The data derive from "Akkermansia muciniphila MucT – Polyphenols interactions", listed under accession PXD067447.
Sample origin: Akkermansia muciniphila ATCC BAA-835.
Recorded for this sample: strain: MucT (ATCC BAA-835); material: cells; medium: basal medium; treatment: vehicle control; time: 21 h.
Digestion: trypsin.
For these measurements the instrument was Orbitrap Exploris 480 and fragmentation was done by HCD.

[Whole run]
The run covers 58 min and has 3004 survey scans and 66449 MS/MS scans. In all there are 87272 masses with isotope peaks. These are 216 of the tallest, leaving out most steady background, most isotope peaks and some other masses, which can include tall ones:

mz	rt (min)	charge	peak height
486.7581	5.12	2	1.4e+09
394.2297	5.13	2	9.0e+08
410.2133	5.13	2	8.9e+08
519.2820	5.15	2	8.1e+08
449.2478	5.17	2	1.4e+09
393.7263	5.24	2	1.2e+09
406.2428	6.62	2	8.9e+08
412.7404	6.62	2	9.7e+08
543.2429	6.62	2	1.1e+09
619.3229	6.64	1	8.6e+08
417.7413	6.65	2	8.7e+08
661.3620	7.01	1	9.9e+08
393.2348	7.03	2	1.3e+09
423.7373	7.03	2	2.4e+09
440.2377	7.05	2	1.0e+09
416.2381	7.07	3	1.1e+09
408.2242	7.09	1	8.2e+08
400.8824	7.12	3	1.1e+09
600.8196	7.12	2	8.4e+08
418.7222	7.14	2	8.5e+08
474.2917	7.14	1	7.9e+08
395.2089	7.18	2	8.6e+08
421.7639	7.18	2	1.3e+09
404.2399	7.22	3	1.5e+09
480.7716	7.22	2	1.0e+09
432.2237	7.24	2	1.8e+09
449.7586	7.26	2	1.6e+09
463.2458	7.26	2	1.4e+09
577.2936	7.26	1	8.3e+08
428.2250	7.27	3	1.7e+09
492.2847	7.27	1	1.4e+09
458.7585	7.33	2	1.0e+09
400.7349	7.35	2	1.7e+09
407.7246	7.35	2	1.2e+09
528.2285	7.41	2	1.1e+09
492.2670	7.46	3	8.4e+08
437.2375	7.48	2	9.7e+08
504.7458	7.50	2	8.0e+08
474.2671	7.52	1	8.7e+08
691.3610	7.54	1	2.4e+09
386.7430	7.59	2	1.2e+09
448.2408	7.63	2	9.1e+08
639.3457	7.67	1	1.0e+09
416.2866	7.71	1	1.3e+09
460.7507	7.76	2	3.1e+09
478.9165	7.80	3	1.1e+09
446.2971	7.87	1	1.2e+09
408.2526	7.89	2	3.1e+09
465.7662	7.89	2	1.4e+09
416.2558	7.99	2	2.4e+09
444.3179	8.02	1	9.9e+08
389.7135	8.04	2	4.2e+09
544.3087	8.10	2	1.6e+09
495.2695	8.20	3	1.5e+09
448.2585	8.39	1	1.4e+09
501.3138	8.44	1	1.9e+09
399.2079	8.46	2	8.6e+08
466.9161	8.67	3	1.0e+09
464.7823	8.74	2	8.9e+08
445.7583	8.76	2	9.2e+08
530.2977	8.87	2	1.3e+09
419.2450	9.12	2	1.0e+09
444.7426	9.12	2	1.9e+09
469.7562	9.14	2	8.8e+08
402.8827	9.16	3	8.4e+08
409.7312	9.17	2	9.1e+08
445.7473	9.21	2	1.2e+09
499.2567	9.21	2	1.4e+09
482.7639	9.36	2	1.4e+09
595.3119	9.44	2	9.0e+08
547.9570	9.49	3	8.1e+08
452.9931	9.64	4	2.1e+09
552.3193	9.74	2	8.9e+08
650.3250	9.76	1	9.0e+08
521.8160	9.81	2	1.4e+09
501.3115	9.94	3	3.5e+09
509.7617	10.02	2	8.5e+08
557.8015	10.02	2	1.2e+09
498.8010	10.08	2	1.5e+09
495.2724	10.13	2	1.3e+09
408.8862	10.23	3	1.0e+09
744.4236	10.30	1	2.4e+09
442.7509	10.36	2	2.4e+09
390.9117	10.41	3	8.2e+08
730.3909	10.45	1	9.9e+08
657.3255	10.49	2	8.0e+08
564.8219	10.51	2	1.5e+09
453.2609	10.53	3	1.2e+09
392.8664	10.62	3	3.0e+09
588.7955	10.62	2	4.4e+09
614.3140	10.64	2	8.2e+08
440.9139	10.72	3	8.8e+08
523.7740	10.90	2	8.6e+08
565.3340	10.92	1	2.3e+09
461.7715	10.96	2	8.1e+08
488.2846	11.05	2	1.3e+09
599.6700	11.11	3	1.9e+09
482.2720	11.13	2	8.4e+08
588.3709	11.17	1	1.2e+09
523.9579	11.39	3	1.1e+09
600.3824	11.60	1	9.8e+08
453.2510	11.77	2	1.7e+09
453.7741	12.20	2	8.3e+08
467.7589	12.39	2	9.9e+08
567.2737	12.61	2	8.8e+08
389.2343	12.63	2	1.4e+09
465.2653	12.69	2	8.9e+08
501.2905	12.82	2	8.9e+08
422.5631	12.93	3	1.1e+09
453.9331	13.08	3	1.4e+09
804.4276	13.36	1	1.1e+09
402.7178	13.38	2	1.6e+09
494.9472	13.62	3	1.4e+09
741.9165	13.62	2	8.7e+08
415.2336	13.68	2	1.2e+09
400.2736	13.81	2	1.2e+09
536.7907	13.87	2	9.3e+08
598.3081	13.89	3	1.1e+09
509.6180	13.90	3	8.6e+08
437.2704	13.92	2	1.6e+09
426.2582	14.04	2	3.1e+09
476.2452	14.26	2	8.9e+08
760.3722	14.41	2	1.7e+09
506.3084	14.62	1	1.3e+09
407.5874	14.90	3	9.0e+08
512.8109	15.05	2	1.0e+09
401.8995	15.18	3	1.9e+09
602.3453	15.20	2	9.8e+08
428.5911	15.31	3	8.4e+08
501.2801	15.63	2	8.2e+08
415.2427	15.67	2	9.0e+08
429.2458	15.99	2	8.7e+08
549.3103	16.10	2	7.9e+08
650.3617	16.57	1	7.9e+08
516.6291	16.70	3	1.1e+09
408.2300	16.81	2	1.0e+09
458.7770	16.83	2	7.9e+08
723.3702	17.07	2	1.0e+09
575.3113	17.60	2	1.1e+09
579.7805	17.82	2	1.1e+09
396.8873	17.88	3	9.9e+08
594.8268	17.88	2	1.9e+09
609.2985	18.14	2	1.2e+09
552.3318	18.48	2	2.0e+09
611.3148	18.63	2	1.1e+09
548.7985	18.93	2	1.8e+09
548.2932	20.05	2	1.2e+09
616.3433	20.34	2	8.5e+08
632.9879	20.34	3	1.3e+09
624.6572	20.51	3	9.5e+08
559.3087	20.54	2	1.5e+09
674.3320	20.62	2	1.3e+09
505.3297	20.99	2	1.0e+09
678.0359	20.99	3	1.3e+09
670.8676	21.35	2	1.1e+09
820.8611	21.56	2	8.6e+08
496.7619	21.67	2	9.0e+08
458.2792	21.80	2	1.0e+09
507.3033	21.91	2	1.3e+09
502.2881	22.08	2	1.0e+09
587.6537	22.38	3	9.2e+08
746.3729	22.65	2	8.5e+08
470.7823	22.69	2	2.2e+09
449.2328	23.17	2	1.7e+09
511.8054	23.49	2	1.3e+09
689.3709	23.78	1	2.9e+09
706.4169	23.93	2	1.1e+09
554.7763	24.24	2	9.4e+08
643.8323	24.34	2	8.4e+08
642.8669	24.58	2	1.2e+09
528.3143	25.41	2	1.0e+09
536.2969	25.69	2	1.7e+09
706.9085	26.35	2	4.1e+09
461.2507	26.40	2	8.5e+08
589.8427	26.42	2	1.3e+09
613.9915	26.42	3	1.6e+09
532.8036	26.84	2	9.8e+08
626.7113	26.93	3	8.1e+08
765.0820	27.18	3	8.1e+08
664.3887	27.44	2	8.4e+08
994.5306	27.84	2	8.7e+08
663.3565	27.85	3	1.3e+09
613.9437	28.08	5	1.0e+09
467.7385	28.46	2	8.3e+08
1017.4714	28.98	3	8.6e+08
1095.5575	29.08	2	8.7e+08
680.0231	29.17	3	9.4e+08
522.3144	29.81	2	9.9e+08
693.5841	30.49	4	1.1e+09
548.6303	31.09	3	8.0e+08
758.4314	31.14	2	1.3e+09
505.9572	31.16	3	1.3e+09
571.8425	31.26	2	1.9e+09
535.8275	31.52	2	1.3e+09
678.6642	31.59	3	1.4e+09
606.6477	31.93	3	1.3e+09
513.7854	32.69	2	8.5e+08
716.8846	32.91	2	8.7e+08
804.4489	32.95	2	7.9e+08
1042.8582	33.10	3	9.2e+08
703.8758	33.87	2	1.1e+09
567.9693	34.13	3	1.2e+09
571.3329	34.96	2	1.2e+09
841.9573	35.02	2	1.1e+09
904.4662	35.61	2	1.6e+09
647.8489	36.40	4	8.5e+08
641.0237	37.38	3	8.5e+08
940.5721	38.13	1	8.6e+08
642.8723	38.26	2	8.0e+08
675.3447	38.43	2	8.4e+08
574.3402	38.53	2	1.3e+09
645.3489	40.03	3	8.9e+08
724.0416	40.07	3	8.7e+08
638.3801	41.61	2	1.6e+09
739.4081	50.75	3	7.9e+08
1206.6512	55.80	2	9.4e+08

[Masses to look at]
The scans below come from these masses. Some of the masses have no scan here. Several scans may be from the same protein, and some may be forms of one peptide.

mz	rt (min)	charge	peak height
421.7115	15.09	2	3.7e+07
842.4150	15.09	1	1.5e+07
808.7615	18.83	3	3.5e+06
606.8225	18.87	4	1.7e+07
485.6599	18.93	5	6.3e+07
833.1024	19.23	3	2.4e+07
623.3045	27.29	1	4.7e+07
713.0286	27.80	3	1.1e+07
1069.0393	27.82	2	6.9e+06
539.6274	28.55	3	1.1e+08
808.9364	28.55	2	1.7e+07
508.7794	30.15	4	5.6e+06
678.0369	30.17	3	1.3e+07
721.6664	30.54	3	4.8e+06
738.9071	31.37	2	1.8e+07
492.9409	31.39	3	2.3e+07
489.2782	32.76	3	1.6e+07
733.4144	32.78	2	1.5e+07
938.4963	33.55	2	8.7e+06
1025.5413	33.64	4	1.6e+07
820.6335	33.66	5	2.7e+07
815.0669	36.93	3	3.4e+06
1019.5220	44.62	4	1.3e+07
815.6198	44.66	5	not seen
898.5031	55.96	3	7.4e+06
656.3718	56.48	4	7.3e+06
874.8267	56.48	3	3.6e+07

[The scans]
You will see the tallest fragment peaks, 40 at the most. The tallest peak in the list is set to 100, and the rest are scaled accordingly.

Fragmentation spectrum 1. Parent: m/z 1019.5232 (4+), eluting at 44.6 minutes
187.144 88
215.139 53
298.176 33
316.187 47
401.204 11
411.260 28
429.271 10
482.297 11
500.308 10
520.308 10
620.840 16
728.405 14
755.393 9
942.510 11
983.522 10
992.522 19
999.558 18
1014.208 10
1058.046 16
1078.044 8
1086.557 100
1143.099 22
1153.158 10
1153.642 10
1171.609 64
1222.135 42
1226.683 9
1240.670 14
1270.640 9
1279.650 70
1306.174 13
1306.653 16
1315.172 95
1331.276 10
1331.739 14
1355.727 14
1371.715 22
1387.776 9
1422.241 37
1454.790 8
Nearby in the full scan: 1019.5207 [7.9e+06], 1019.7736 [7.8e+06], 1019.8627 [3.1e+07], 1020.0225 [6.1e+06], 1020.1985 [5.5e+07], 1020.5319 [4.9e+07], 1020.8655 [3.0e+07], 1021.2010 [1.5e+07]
Candidates, best first: not identified

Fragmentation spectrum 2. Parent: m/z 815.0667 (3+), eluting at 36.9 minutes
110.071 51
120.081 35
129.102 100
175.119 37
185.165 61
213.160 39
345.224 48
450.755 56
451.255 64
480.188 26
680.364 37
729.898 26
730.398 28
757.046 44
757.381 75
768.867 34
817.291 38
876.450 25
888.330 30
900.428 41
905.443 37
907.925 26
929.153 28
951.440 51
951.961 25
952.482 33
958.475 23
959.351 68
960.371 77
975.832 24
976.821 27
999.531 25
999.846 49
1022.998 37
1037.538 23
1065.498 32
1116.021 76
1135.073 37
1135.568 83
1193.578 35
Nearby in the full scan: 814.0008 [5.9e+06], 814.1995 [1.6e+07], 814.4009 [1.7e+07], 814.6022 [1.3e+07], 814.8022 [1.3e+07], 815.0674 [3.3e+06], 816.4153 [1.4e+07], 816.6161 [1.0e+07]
Candidates, best first:
- VLTDLSFMHGEGLHFDELPER with an M+1 precursor [toss-up, 40%]
Source protein: Glycosyl transferase family 9 (Amuc_0755, B2UQ56), if the peptide is right
Fragment ions: 110.071 = immonium H; 120.081 = immonium F; 175.119 = y1; 185.165 = a2; 213.160 = b2; 900.428 = b16++; 905.443 = y7

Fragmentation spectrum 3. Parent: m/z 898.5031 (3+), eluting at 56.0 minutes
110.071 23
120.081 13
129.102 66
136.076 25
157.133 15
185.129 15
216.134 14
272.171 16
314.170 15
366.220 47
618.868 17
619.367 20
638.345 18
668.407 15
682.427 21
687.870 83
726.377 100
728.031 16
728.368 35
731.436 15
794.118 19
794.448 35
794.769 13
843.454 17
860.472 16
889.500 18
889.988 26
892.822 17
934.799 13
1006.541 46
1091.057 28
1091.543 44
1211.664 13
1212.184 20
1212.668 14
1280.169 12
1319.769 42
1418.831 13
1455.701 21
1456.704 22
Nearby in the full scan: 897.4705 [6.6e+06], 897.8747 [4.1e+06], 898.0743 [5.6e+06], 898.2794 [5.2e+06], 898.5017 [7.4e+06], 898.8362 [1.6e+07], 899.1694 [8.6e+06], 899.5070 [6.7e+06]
Candidates, best first:
- AIELVRPGALLADVC[+71.0371]AAVEGFVRPR [long shot, 35%]
Source protein: Methionine aminopeptidase (map, B2UQN2), if the peptide is right
Fragment ions: 120.081 = immonium F; 157.133 = a2; 185.129 = b2; 272.171 = y2; 314.170 = b3; 366.220 = y6++; 638.345 = y11++; 682.427 = b6; 687.870 = y12++; 731.436 = y6; 794.118 = y22+++; 794.448 = y22+++ isotope; 843.454 = y7-NH3; 860.472 = y7; 892.822 = precursor-NH3+++; 1006.541 = y19++; 1211.664 = b23++; 1319.769 = b13; 1418.831 = b14

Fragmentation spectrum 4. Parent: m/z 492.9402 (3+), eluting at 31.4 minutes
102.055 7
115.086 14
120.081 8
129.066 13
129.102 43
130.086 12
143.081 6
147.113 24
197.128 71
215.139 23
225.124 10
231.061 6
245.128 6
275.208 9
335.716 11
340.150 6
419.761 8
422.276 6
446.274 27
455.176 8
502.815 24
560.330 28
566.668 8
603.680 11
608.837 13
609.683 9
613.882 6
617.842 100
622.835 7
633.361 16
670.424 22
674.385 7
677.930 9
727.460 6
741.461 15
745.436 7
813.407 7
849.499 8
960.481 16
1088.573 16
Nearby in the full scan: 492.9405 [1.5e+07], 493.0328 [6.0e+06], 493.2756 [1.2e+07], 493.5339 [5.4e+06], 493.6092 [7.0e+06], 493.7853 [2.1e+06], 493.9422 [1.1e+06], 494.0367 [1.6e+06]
Candidates, best first:
- EIDDIAREIFKK [near certain, 99%]
Source protein: Methionine aminopeptidase (map, B2UQN2)
Fragment ions: 102.055 = a1; 120.081 = immonium F; 129.102 = y1-H2O; 130.086 = y1-NH3; 147.113 = y1; 215.139 = a2; 225.124 = b2-H2O; 231.061 = int DD; 275.208 = y2; 340.150 = b3-H2O; 422.276 = y3; 446.274 = y7++; 455.176 = b4-H2O; 502.815 = y8++; 560.330 = y9++; 608.837 = y10-H2O++; 617.842 = y10++; 674.385 = y11++; 813.407 = b7

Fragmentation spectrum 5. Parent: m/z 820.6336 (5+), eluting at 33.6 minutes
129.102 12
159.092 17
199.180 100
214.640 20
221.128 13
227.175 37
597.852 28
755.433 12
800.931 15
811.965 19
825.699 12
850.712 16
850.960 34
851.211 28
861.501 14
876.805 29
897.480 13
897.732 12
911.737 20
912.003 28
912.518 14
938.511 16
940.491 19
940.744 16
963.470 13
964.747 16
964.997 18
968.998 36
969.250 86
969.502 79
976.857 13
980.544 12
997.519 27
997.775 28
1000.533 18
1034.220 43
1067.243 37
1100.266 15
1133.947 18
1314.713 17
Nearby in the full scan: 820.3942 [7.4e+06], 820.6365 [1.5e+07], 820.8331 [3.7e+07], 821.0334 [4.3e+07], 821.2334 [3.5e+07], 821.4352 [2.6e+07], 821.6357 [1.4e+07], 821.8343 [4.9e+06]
Candidates, best first:
- ILDDGWTVVTADGKPSAHFEHTVIVTDGAPLIVTDRPR [very likely, 90%]
Source protein: Methionine aminopeptidase (map, B2UQN2)
Fragment ions: 159.092 = immonium W; 199.180 = a2; 214.640 = y3++; 227.175 = b2; 597.852 = y11++; 755.433 = y14++; 811.965 = y15++; 861.501 = y16++; 876.805 = y24+++; 938.511 = y26+++; 976.857 = y27+++; 980.544 = y18++; 1000.533 = y28+++; 1034.220 = y29+++; 1067.243 = y30+++; 1100.266 = y31+++; 1133.947 = y32+++; 1314.713 = y24++

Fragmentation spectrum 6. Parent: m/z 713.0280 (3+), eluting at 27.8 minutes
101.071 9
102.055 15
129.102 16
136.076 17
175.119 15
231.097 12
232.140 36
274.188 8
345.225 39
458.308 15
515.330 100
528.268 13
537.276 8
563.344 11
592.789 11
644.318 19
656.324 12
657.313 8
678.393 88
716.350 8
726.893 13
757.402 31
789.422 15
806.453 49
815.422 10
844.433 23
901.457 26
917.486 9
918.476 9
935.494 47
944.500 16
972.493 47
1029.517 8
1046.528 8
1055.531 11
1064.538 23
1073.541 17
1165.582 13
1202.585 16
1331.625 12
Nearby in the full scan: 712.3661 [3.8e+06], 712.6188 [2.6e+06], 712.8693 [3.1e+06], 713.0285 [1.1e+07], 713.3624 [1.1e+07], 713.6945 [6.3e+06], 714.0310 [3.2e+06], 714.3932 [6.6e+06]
Candidates, best first:
- LNREMLSGATEEQYGIIGR [near certain, 99%]
Source protein: Aminopeptidase (Amuc_1280, B2URM0)
Fragment ions: 101.071 = immonium Q; 102.055 = immonium E; 136.076 = immonium Y; 175.119 = y1; 231.097 = int TE; 232.140 = y2; 345.225 = y3; 458.308 = y4; 515.330 = y5; 528.268 = b10-H2O++; 537.276 = b10++; 592.789 = b11-H2O++; 644.318 = b5; 657.313 = b12-H2O++; 678.393 = y6; 757.402 = b6; 789.422 = y7-NH3; 806.453 = y7; 844.433 = b7; 901.457 = b8; 917.486 = y8-H2O; 918.476 = y8-NH3; 935.494 = y8; 944.500 = a9; 972.493 = b9; 1046.528 = y9-H2O; 1055.531 = b10-H2O; 1064.538 = y9; 1073.541 = b10; 1165.582 = y10; 1202.585 = b11; 1331.625 = b12

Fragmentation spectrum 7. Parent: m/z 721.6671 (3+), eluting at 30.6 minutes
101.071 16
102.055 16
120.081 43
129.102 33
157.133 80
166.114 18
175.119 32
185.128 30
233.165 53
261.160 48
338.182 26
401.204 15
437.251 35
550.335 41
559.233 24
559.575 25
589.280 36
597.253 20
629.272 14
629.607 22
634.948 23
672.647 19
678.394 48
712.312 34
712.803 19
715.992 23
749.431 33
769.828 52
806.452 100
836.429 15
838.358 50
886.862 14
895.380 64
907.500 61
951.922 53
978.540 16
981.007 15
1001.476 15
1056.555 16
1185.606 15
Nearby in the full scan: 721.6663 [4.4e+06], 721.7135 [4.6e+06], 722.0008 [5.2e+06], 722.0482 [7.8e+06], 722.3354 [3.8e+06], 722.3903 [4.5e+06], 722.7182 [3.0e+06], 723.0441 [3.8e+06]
Candidates, best first:
- FLLNHDMDWVACNSGERR [very likely, 90%]
Source protein: Glycosyl transferase family 9 (Amuc_0755, B2UQ56)
Fragment ions: 102.055 = immonium E; 120.081 = immonium F; 166.114 = y2++; 175.119 = y1; 233.165 = a2; 261.160 = b2; 589.280 = y10++; 597.253 = y15+++; 634.948 = y16+++; 672.647 = y17+++; 712.312 = y12++; 715.992 = precursor-NH3+++; 769.828 = y13++; 838.358 = y14++; 886.862 = y15-NH3++; 895.380 = y15++; 951.922 = y16++
Probable second peptide in the scan: AIDTLKLEGDEATGAQIVYR, charge 3, m/z 721.72; its peaks: 185.128 = b2; 338.182 = y2; 401.204 = b4; 437.251 = y3; 550.335 = y4; 678.394 = y5; 749.431 = y6; 806.452 = y7; 907.500 = y8; 978.540 = y9; 1056.555 = b10; 1185.606 = b11

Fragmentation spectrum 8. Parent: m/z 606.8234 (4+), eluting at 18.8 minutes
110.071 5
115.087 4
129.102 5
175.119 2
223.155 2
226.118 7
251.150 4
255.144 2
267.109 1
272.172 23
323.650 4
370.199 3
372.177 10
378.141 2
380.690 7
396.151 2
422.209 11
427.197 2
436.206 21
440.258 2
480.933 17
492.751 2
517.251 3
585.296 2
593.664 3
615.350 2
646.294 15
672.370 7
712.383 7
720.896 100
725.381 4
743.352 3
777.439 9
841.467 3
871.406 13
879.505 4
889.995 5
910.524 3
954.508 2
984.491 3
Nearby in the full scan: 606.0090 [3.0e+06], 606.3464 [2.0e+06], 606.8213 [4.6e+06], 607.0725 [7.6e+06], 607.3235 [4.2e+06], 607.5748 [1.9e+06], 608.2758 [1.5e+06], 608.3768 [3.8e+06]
Candidates, best first:
- HLHEEPQIPNYRPHYKLPR [near certain, 99%]
Source protein: Methionine aminopeptidase (map, B2UQN2)
Fragment ions: 110.071 = immonium H; 175.119 = y1; 223.155 = a2; 226.118 = int PQ; 251.150 = b2; 255.144 = y2-NH3; 267.109 = int HE; 272.172 = y2; 323.650 = b5++; 370.199 = b3-H2O; 372.177 = b6++; 378.141 = int HEE-H2O; 396.151 = int HEE; 427.197 = b7-H2O++; 436.206 = b7++; 480.933 = y11+++; 492.751 = b8++; 517.251 = b4; 593.664 = y14+++; 615.350 = y9++; 646.294 = b5; 672.370 = y10++; 712.383 = y11-NH3++; 720.896 = y11++; 725.381 = y17+++; 743.352 = b6; 777.439 = y12++; 841.467 = y13++; 871.406 = b7; 889.995 = y14++; 910.524 = y7; 954.508 = y15++; 984.491 = b8

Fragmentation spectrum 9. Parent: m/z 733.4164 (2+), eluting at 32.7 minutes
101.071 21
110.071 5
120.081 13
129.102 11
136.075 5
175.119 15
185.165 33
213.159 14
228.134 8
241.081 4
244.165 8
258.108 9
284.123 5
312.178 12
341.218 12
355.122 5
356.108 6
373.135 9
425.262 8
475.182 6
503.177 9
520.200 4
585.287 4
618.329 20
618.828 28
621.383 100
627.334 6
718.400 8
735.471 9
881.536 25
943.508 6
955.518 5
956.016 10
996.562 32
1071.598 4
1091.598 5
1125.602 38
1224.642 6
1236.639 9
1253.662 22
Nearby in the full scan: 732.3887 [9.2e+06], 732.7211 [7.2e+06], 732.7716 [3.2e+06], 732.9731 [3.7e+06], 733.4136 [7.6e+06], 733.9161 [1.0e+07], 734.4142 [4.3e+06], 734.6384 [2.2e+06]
Candidates, best first:
- LVQEDFLPVLHR [very likely, 90%]
Source protein: tRNA (guanine-N(7)-)-methyltransferase (trmB, B2UMR3)
Fragment ions: 101.071 = immonium Q; 110.071 = immonium H; 120.081 = immonium F; 175.119 = y1; 185.165 = a2; 213.159 = b2; 228.134 = int VQ; 258.108 = int QE; 312.178 = y2; 341.218 = b3; 355.122 = int QED-H2O; 373.135 = int QED; 425.262 = y3; 520.200 = int QEDF; 585.287 = b5; 618.329 = y10-H2O++; 618.828 = y10-H2O++ isotope; 621.383 = y5; 627.334 = y10++; 881.536 = y7; 996.562 = y8; 1125.602 = y9; 1236.639 = y10-NH3; 1253.662 = y10

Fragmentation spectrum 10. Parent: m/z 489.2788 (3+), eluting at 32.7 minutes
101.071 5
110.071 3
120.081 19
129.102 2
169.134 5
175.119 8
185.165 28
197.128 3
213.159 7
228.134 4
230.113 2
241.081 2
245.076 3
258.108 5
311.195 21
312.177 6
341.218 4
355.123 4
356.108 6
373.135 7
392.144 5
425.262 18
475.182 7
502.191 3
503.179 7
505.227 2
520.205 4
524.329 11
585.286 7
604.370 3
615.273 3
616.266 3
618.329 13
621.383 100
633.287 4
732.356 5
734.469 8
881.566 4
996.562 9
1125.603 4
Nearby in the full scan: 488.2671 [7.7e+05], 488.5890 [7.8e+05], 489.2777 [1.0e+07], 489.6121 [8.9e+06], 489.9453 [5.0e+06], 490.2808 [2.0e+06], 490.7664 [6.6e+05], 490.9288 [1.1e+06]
The same neutral mass as scan 9, in a different charge state and at about the same time. Recurring here: that scan's b3, b5, y1, y2, y3, y5, y8 and y9.
Candidates, best first:
- LVQEDFLPVLHR [near certain, 99%]
Source protein: tRNA (guanine-N(7)-)-methyltransferase (trmB, B2UMR3)
Fragment ions: 101.071 = immonium Q; 110.071 = immonium H; 120.081 = immonium F; 169.134 = int PV-CO; 175.119 = y1; 185.165 = a2; 197.128 = int PV; 213.159 = b2; 228.134 = int VQ; 230.113 = int QE-CO; 245.076 = int ED; 258.108 = int QE; 311.195 = y5++; 312.177 = y2; 341.218 = b3; 355.123 = int QED-H2O; 373.135 = int QED; 392.144 = int EDF; 425.262 = y3; 505.227 = int EDFL; 520.205 = int QEDF; 524.329 = y4; 585.286 = b5; 618.329 = y10-H2O++; 621.383 = y5; 732.356 = b6; 734.469 = y6; 996.562 = y8; 1125.603 = y9

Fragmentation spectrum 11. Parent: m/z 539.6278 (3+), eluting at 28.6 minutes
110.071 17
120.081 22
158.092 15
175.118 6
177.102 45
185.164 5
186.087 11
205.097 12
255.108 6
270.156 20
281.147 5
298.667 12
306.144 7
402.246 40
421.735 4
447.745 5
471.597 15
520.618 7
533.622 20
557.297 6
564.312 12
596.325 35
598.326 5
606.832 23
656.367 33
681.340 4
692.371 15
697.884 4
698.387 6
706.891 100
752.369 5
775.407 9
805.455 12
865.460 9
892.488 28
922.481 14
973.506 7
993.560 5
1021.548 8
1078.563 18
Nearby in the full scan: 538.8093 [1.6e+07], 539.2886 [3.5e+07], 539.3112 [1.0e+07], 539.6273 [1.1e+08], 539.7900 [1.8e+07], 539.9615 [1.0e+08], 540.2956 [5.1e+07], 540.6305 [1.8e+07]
Candidates, best first:
- GFTVVRDFVGHGIGR [near certain, 99%]
Source protein: Methionine aminopeptidase (map, B2UQN2)
Fragment ions: 110.071 = immonium H; 120.081 = immonium F; 158.092 = y1-NH3; 175.118 = y1; 177.102 = a2; 205.097 = b2; 270.156 = y5++; 298.667 = y6++; 306.144 = b3; 402.246 = y4; 421.735 = y8++; 471.597 = y13+++; 520.618 = y14+++; 533.622 = precursor-H2O+++; 557.297 = y10++; 596.325 = y6; 598.326 = y11-NH3++; 606.832 = y11++; 656.367 = y12++; 697.884 = y13-H2O++; 698.387 = y13-H2O++ isotope; 706.891 = y13++; 775.407 = b7; 922.481 = b8; 1021.548 = b9; 1078.563 = b10
Probable second peptide in the scan: NASLQFLER, charge 2, m/z 539.29; its peaks: 186.087 = b2; 564.312 = y4; 692.371 = y5; 805.455 = y6; 892.488 = y7

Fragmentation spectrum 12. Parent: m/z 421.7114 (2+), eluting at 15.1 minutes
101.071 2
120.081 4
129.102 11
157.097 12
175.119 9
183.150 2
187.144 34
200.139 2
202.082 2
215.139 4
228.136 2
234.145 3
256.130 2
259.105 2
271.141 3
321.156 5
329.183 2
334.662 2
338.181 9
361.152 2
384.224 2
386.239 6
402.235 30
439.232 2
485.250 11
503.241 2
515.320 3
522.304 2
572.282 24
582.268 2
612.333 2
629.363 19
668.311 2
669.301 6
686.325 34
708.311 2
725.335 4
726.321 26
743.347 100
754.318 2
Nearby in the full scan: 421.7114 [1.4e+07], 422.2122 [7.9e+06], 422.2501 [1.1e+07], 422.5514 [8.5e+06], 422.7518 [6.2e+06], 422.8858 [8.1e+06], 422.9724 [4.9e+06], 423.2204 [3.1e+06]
Candidates, best first:
- VGNSFYR [near certain, 99%]
Source protein: Methionine aminopeptidase (map, B2UQN2)
Fragment ions: 120.081 = immonium F; 129.102 = a2; 157.097 = b2; 175.119 = y1; 202.082 = int NS; 259.105 = int GNS; 271.141 = b3; 321.156 = y2-NH3; 334.662 = y5-H2O++; 338.181 = y2; 485.250 = y3; 572.282 = y4; 669.301 = y5-NH3; 686.325 = y5; 725.335 = y6-H2O; 726.321 = y6-NH3; 743.347 = y6

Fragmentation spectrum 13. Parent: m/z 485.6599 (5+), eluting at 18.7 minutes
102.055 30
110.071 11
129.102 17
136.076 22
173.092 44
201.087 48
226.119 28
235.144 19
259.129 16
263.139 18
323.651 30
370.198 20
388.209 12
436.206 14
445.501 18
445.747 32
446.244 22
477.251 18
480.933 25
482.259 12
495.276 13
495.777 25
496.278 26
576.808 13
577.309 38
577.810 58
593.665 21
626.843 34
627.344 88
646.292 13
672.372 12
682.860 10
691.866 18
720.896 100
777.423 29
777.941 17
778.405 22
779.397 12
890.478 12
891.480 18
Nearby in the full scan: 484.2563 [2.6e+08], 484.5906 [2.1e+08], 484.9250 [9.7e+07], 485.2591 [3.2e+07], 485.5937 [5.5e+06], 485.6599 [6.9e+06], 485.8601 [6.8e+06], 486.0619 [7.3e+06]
The same neutral mass as scan 8, at another charge and at about the same time. The peaks in common include that scan's b5, b5++, b7++, y10++, y11++, y11+++ and y14+++.
Candidates, best first:
- HLHEEPQIPNYRPHYKLPR [very likely, 90%]
Source protein: Methionine aminopeptidase (map, B2UQN2)
Fragment ions: 102.055 = immonium E; 110.071 = immonium H; 136.076 = immonium Y; 259.129 = b4++; 323.651 = b5++; 370.198 = b3-H2O; 388.209 = b3; 436.206 = b7++; 480.933 = y11+++; 482.259 = precursor-NH3^5; 593.665 = y14+++; 646.292 = b5; 672.372 = y10++; 720.896 = y11++

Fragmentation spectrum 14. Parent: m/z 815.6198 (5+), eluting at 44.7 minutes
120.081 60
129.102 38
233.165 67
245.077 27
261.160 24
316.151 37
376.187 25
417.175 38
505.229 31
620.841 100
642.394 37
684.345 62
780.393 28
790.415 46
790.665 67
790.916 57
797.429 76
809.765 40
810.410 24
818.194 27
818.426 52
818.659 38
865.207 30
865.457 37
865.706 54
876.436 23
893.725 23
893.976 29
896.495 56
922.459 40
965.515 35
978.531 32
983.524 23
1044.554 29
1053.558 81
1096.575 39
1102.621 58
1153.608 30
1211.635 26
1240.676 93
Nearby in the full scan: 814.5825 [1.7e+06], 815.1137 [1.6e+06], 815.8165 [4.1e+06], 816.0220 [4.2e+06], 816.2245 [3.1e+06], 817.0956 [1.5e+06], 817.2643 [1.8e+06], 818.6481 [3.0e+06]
Candidates, best first:
- RIQNGDIVSLDVGAIVDGWHGDNAMTVPVGMVDPEKLR [toss-up, 60%]
Source protein: Methionine aminopeptidase (map, B2UQN2), if the peptide is right
Fragment ions: 316.151 = int SLD; 620.841 = y11++; 642.394 = y5; 684.345 = b6; 780.393 = b7-NH3; 797.429 = b7; 896.495 = b8; 965.515 = b9-H2O; 983.524 = b9; 1044.554 = y9; 1211.635 = b11; 1240.676 = y11

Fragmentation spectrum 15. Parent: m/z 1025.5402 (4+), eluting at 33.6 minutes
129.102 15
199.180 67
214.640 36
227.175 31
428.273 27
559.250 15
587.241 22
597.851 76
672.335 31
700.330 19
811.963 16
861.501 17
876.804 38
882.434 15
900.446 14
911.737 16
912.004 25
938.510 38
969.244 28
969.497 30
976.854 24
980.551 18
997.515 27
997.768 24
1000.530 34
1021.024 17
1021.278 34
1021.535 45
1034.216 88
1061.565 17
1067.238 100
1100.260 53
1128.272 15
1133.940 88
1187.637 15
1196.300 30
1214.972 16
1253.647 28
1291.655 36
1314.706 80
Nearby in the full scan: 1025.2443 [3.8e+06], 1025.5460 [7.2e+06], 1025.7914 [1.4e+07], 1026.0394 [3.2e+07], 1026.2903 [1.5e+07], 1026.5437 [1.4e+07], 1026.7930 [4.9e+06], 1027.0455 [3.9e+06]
Same neutral mass as scan 5, in a different charge state and at about the same time. Shared peaks include that scan's y24+++, y26+++, y27+++, y28+++, y29+++, y30+++, y31+++ and y32+++.
Candidates, best first:
- ILDDGWTVVTADGKPSAHFEHTVIVTDGAPLIVTDRPR [very likely, 90%]
Source protein: Methionine aminopeptidase (map, B2UQN2)
Fragment ions: 199.180 = a2; 214.640 = y3++; 227.175 = b2; 428.273 = y3; 597.851 = y11++; 672.335 = a6; 700.330 = b6; 811.963 = y15++; 861.501 = y16++; 876.804 = y24+++; 882.434 = b8-H2O; 900.446 = b8; 938.510 = y26+++; 976.854 = y27+++; 980.551 = y18++; 1000.530 = y28+++; 1021.024 = precursor-H2O++++; 1021.278 = precursor-NH3++++; 1021.535 = precursor-NH3++++ isotope; 1034.216 = y29+++; 1067.238 = y30+++; 1100.260 = y31+++; 1133.940 = y32+++; 1214.972 = y34+++; 1291.655 = y36+++; 1314.706 = y24++

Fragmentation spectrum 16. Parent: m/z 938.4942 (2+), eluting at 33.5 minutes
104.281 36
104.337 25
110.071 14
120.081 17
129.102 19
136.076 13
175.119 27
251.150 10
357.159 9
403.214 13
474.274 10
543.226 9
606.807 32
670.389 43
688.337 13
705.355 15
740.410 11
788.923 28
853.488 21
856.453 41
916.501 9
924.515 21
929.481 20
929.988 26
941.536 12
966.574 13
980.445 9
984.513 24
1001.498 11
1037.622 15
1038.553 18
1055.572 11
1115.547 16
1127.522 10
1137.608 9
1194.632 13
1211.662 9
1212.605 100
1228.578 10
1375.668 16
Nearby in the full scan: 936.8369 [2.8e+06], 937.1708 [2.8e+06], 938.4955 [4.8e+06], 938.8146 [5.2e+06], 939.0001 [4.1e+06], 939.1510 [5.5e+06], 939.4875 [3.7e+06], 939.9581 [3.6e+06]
Candidates, best first:
- LGEFAFGVNPAITRPMR [very likely, 90%]
Source protein: Aminopeptidase (Amuc_1280, B2URM0)
Fragment ions: 120.081 = immonium F; 175.119 = y1; 403.214 = y3; 788.923 = y14++; 924.515 = y8-NH3; 929.481 = precursor-H2O++; 929.988 = precursor-NH3++; 941.536 = y8; 1038.553 = y9-NH3; 1055.572 = y9; 1137.608 = y10-NH3; 1194.632 = y11-NH3; 1211.662 = y11

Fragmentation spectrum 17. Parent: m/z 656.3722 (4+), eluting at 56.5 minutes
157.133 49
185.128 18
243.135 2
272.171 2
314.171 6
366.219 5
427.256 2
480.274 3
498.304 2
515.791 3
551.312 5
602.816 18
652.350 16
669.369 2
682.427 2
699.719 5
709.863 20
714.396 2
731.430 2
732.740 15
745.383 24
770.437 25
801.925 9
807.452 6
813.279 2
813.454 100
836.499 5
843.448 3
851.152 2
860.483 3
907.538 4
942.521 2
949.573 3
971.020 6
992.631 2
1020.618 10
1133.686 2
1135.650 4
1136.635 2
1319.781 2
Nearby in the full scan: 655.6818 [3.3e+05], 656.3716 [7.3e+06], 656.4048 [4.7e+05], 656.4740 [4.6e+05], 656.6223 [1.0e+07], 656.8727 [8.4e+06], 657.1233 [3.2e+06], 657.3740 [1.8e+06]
Candidates, best first:
- AIELVRPGALLADVCAAVEGFVRPR [near certain, 99%]
Source protein: Methionine aminopeptidase (map, B2UQN2)
Fragment ions: 157.133 = a2; 185.128 = b2; 243.135 = int IE; 272.171 = y2; 314.171 = b3; 366.219 = y6++; 427.256 = b4; 480.274 = y8++; 498.304 = int ELVR; 515.791 = y9++; 551.312 = y10++; 602.816 = y11++; 652.350 = y12++; 682.427 = b6; 699.719 = y20+++; 709.863 = y13++; 714.396 = y6-NH3; 731.430 = y6; 732.740 = y21+++; 745.383 = y14++; 770.437 = y22+++; 801.925 = y15++; 813.454 = y23+++; 836.499 = b8; 843.448 = y7-NH3; 851.152 = y24+++; 860.483 = y7; 907.538 = b9; 942.521 = y8-NH3; 971.020 = y19++; 992.631 = a10; 1020.618 = b10; 1319.781 = b13

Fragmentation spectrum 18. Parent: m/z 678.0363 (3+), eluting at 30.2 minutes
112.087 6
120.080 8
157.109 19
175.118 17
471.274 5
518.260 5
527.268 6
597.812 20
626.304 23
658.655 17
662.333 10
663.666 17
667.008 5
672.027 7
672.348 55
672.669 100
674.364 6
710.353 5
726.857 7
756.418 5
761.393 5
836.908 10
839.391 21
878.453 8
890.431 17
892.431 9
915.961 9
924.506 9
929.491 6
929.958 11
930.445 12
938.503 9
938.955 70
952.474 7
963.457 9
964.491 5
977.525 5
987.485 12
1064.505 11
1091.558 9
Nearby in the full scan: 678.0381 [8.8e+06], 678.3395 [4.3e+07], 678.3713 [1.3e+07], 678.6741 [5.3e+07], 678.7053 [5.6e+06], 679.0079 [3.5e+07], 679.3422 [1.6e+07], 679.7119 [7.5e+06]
Candidates, best first:
- RLGEFAFGVNPAITRPMR [very likely, 90%]
Source protein: Aminopeptidase (Amuc_1280, B2URM0)
Fragment ions: 112.087 = immonium R-NH3; 120.080 = immonium F; 157.109 = y1-H2O; 175.118 = y1; 471.274 = y8++; 597.812 = y11-NH3++; 672.027 = precursor-H2O+++; 672.348 = precursor-NH3+++; 674.364 = b6; 756.418 = y6-NH3; 878.453 = b8; 924.506 = y8-NH3; 929.491 = b17++; 938.503 = y17++; 977.525 = b9; 1091.558 = b10

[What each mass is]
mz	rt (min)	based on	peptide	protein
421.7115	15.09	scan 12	VGNSFYR	map
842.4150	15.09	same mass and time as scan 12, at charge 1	VGNSFYR	map
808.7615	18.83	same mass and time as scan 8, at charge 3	HLHEEPQIPNYRPHYKLPR	map
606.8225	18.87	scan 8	HLHEEPQIPNYRPHYKLPR	map
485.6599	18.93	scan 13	HLHEEPQIPNYRPHYKLPR	map
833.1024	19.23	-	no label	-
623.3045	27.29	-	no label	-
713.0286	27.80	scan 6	LNREMLSGATEEQYGIIGR	Aminopeptidase (B2URM0)
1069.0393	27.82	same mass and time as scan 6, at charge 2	LNREMLSGATEEQYGIIGR	Aminopeptidase (B2URM0)
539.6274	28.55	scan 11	GFTVVRDFVGHGIGR	map
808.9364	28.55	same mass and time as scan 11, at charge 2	GFTVVRDFVGHGIGR	map
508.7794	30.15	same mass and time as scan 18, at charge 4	RLGEFAFGVNPAITRPMR	Aminopeptidase (B2URM0)
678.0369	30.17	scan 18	RLGEFAFGVNPAITRPMR	Aminopeptidase (B2URM0)
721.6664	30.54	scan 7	FLLNHDMDWVACNSGERR	Glycosyl transferase family 9 (B2UQ56)
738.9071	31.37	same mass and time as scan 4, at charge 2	EIDDIAREIFKK	map
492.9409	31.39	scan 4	EIDDIAREIFKK	map
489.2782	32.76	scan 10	LVQEDFLPVLHR	trmB
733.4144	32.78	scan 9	LVQEDFLPVLHR	trmB
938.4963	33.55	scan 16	LGEFAFGVNPAITRPMR	Aminopeptidase (B2URM0)
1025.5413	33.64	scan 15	ILDDGWTVVTADGKPSAHFEHTVIVTDGAPLIVTDRPR	map
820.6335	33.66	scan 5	ILDDGWTVVTADGKPSAHFEHTVIVTDGAPLIVTDRPR	map
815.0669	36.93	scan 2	VLTDLSFMHGEGLHFDELPER with an M+1 precursor (only a guess)	Glycosyl transferase family 9 (B2UQ56), if the peptide is right
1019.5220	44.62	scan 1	no label	-
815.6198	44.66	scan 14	RIQNGDIVSLDVGAIVDGWHGDNAMTVPVGMVDPEKLR (uncertain)	map, if the peptide is right
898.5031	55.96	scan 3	AIELVRPGALLADVC[+71.0371]AAVEGFVRPR (only a guess)	map, if the peptide is right
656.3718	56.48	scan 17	AIELVRPGALLADVCAAVEGFVRPR	map
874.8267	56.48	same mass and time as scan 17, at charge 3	AIELVRPGALLADVCAAVEGFVRPR	map

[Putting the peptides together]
- Scans 4, 5, 8, 11, 12, 13, 15 and 17: 6 peptides of Methionine aminopeptidase (map, B2UQN2). These scans cover residues 42-53, 56-62, 136-194 and 216-253 of its 265 residues. Scans 3 and 14 may belong here too.
- Scans 6, 16 and 18: 3 peptides of Aminopeptidase (Amuc_1280, B2URM0). These scans cover residues 61-79 and 278-295 of its 369 residues.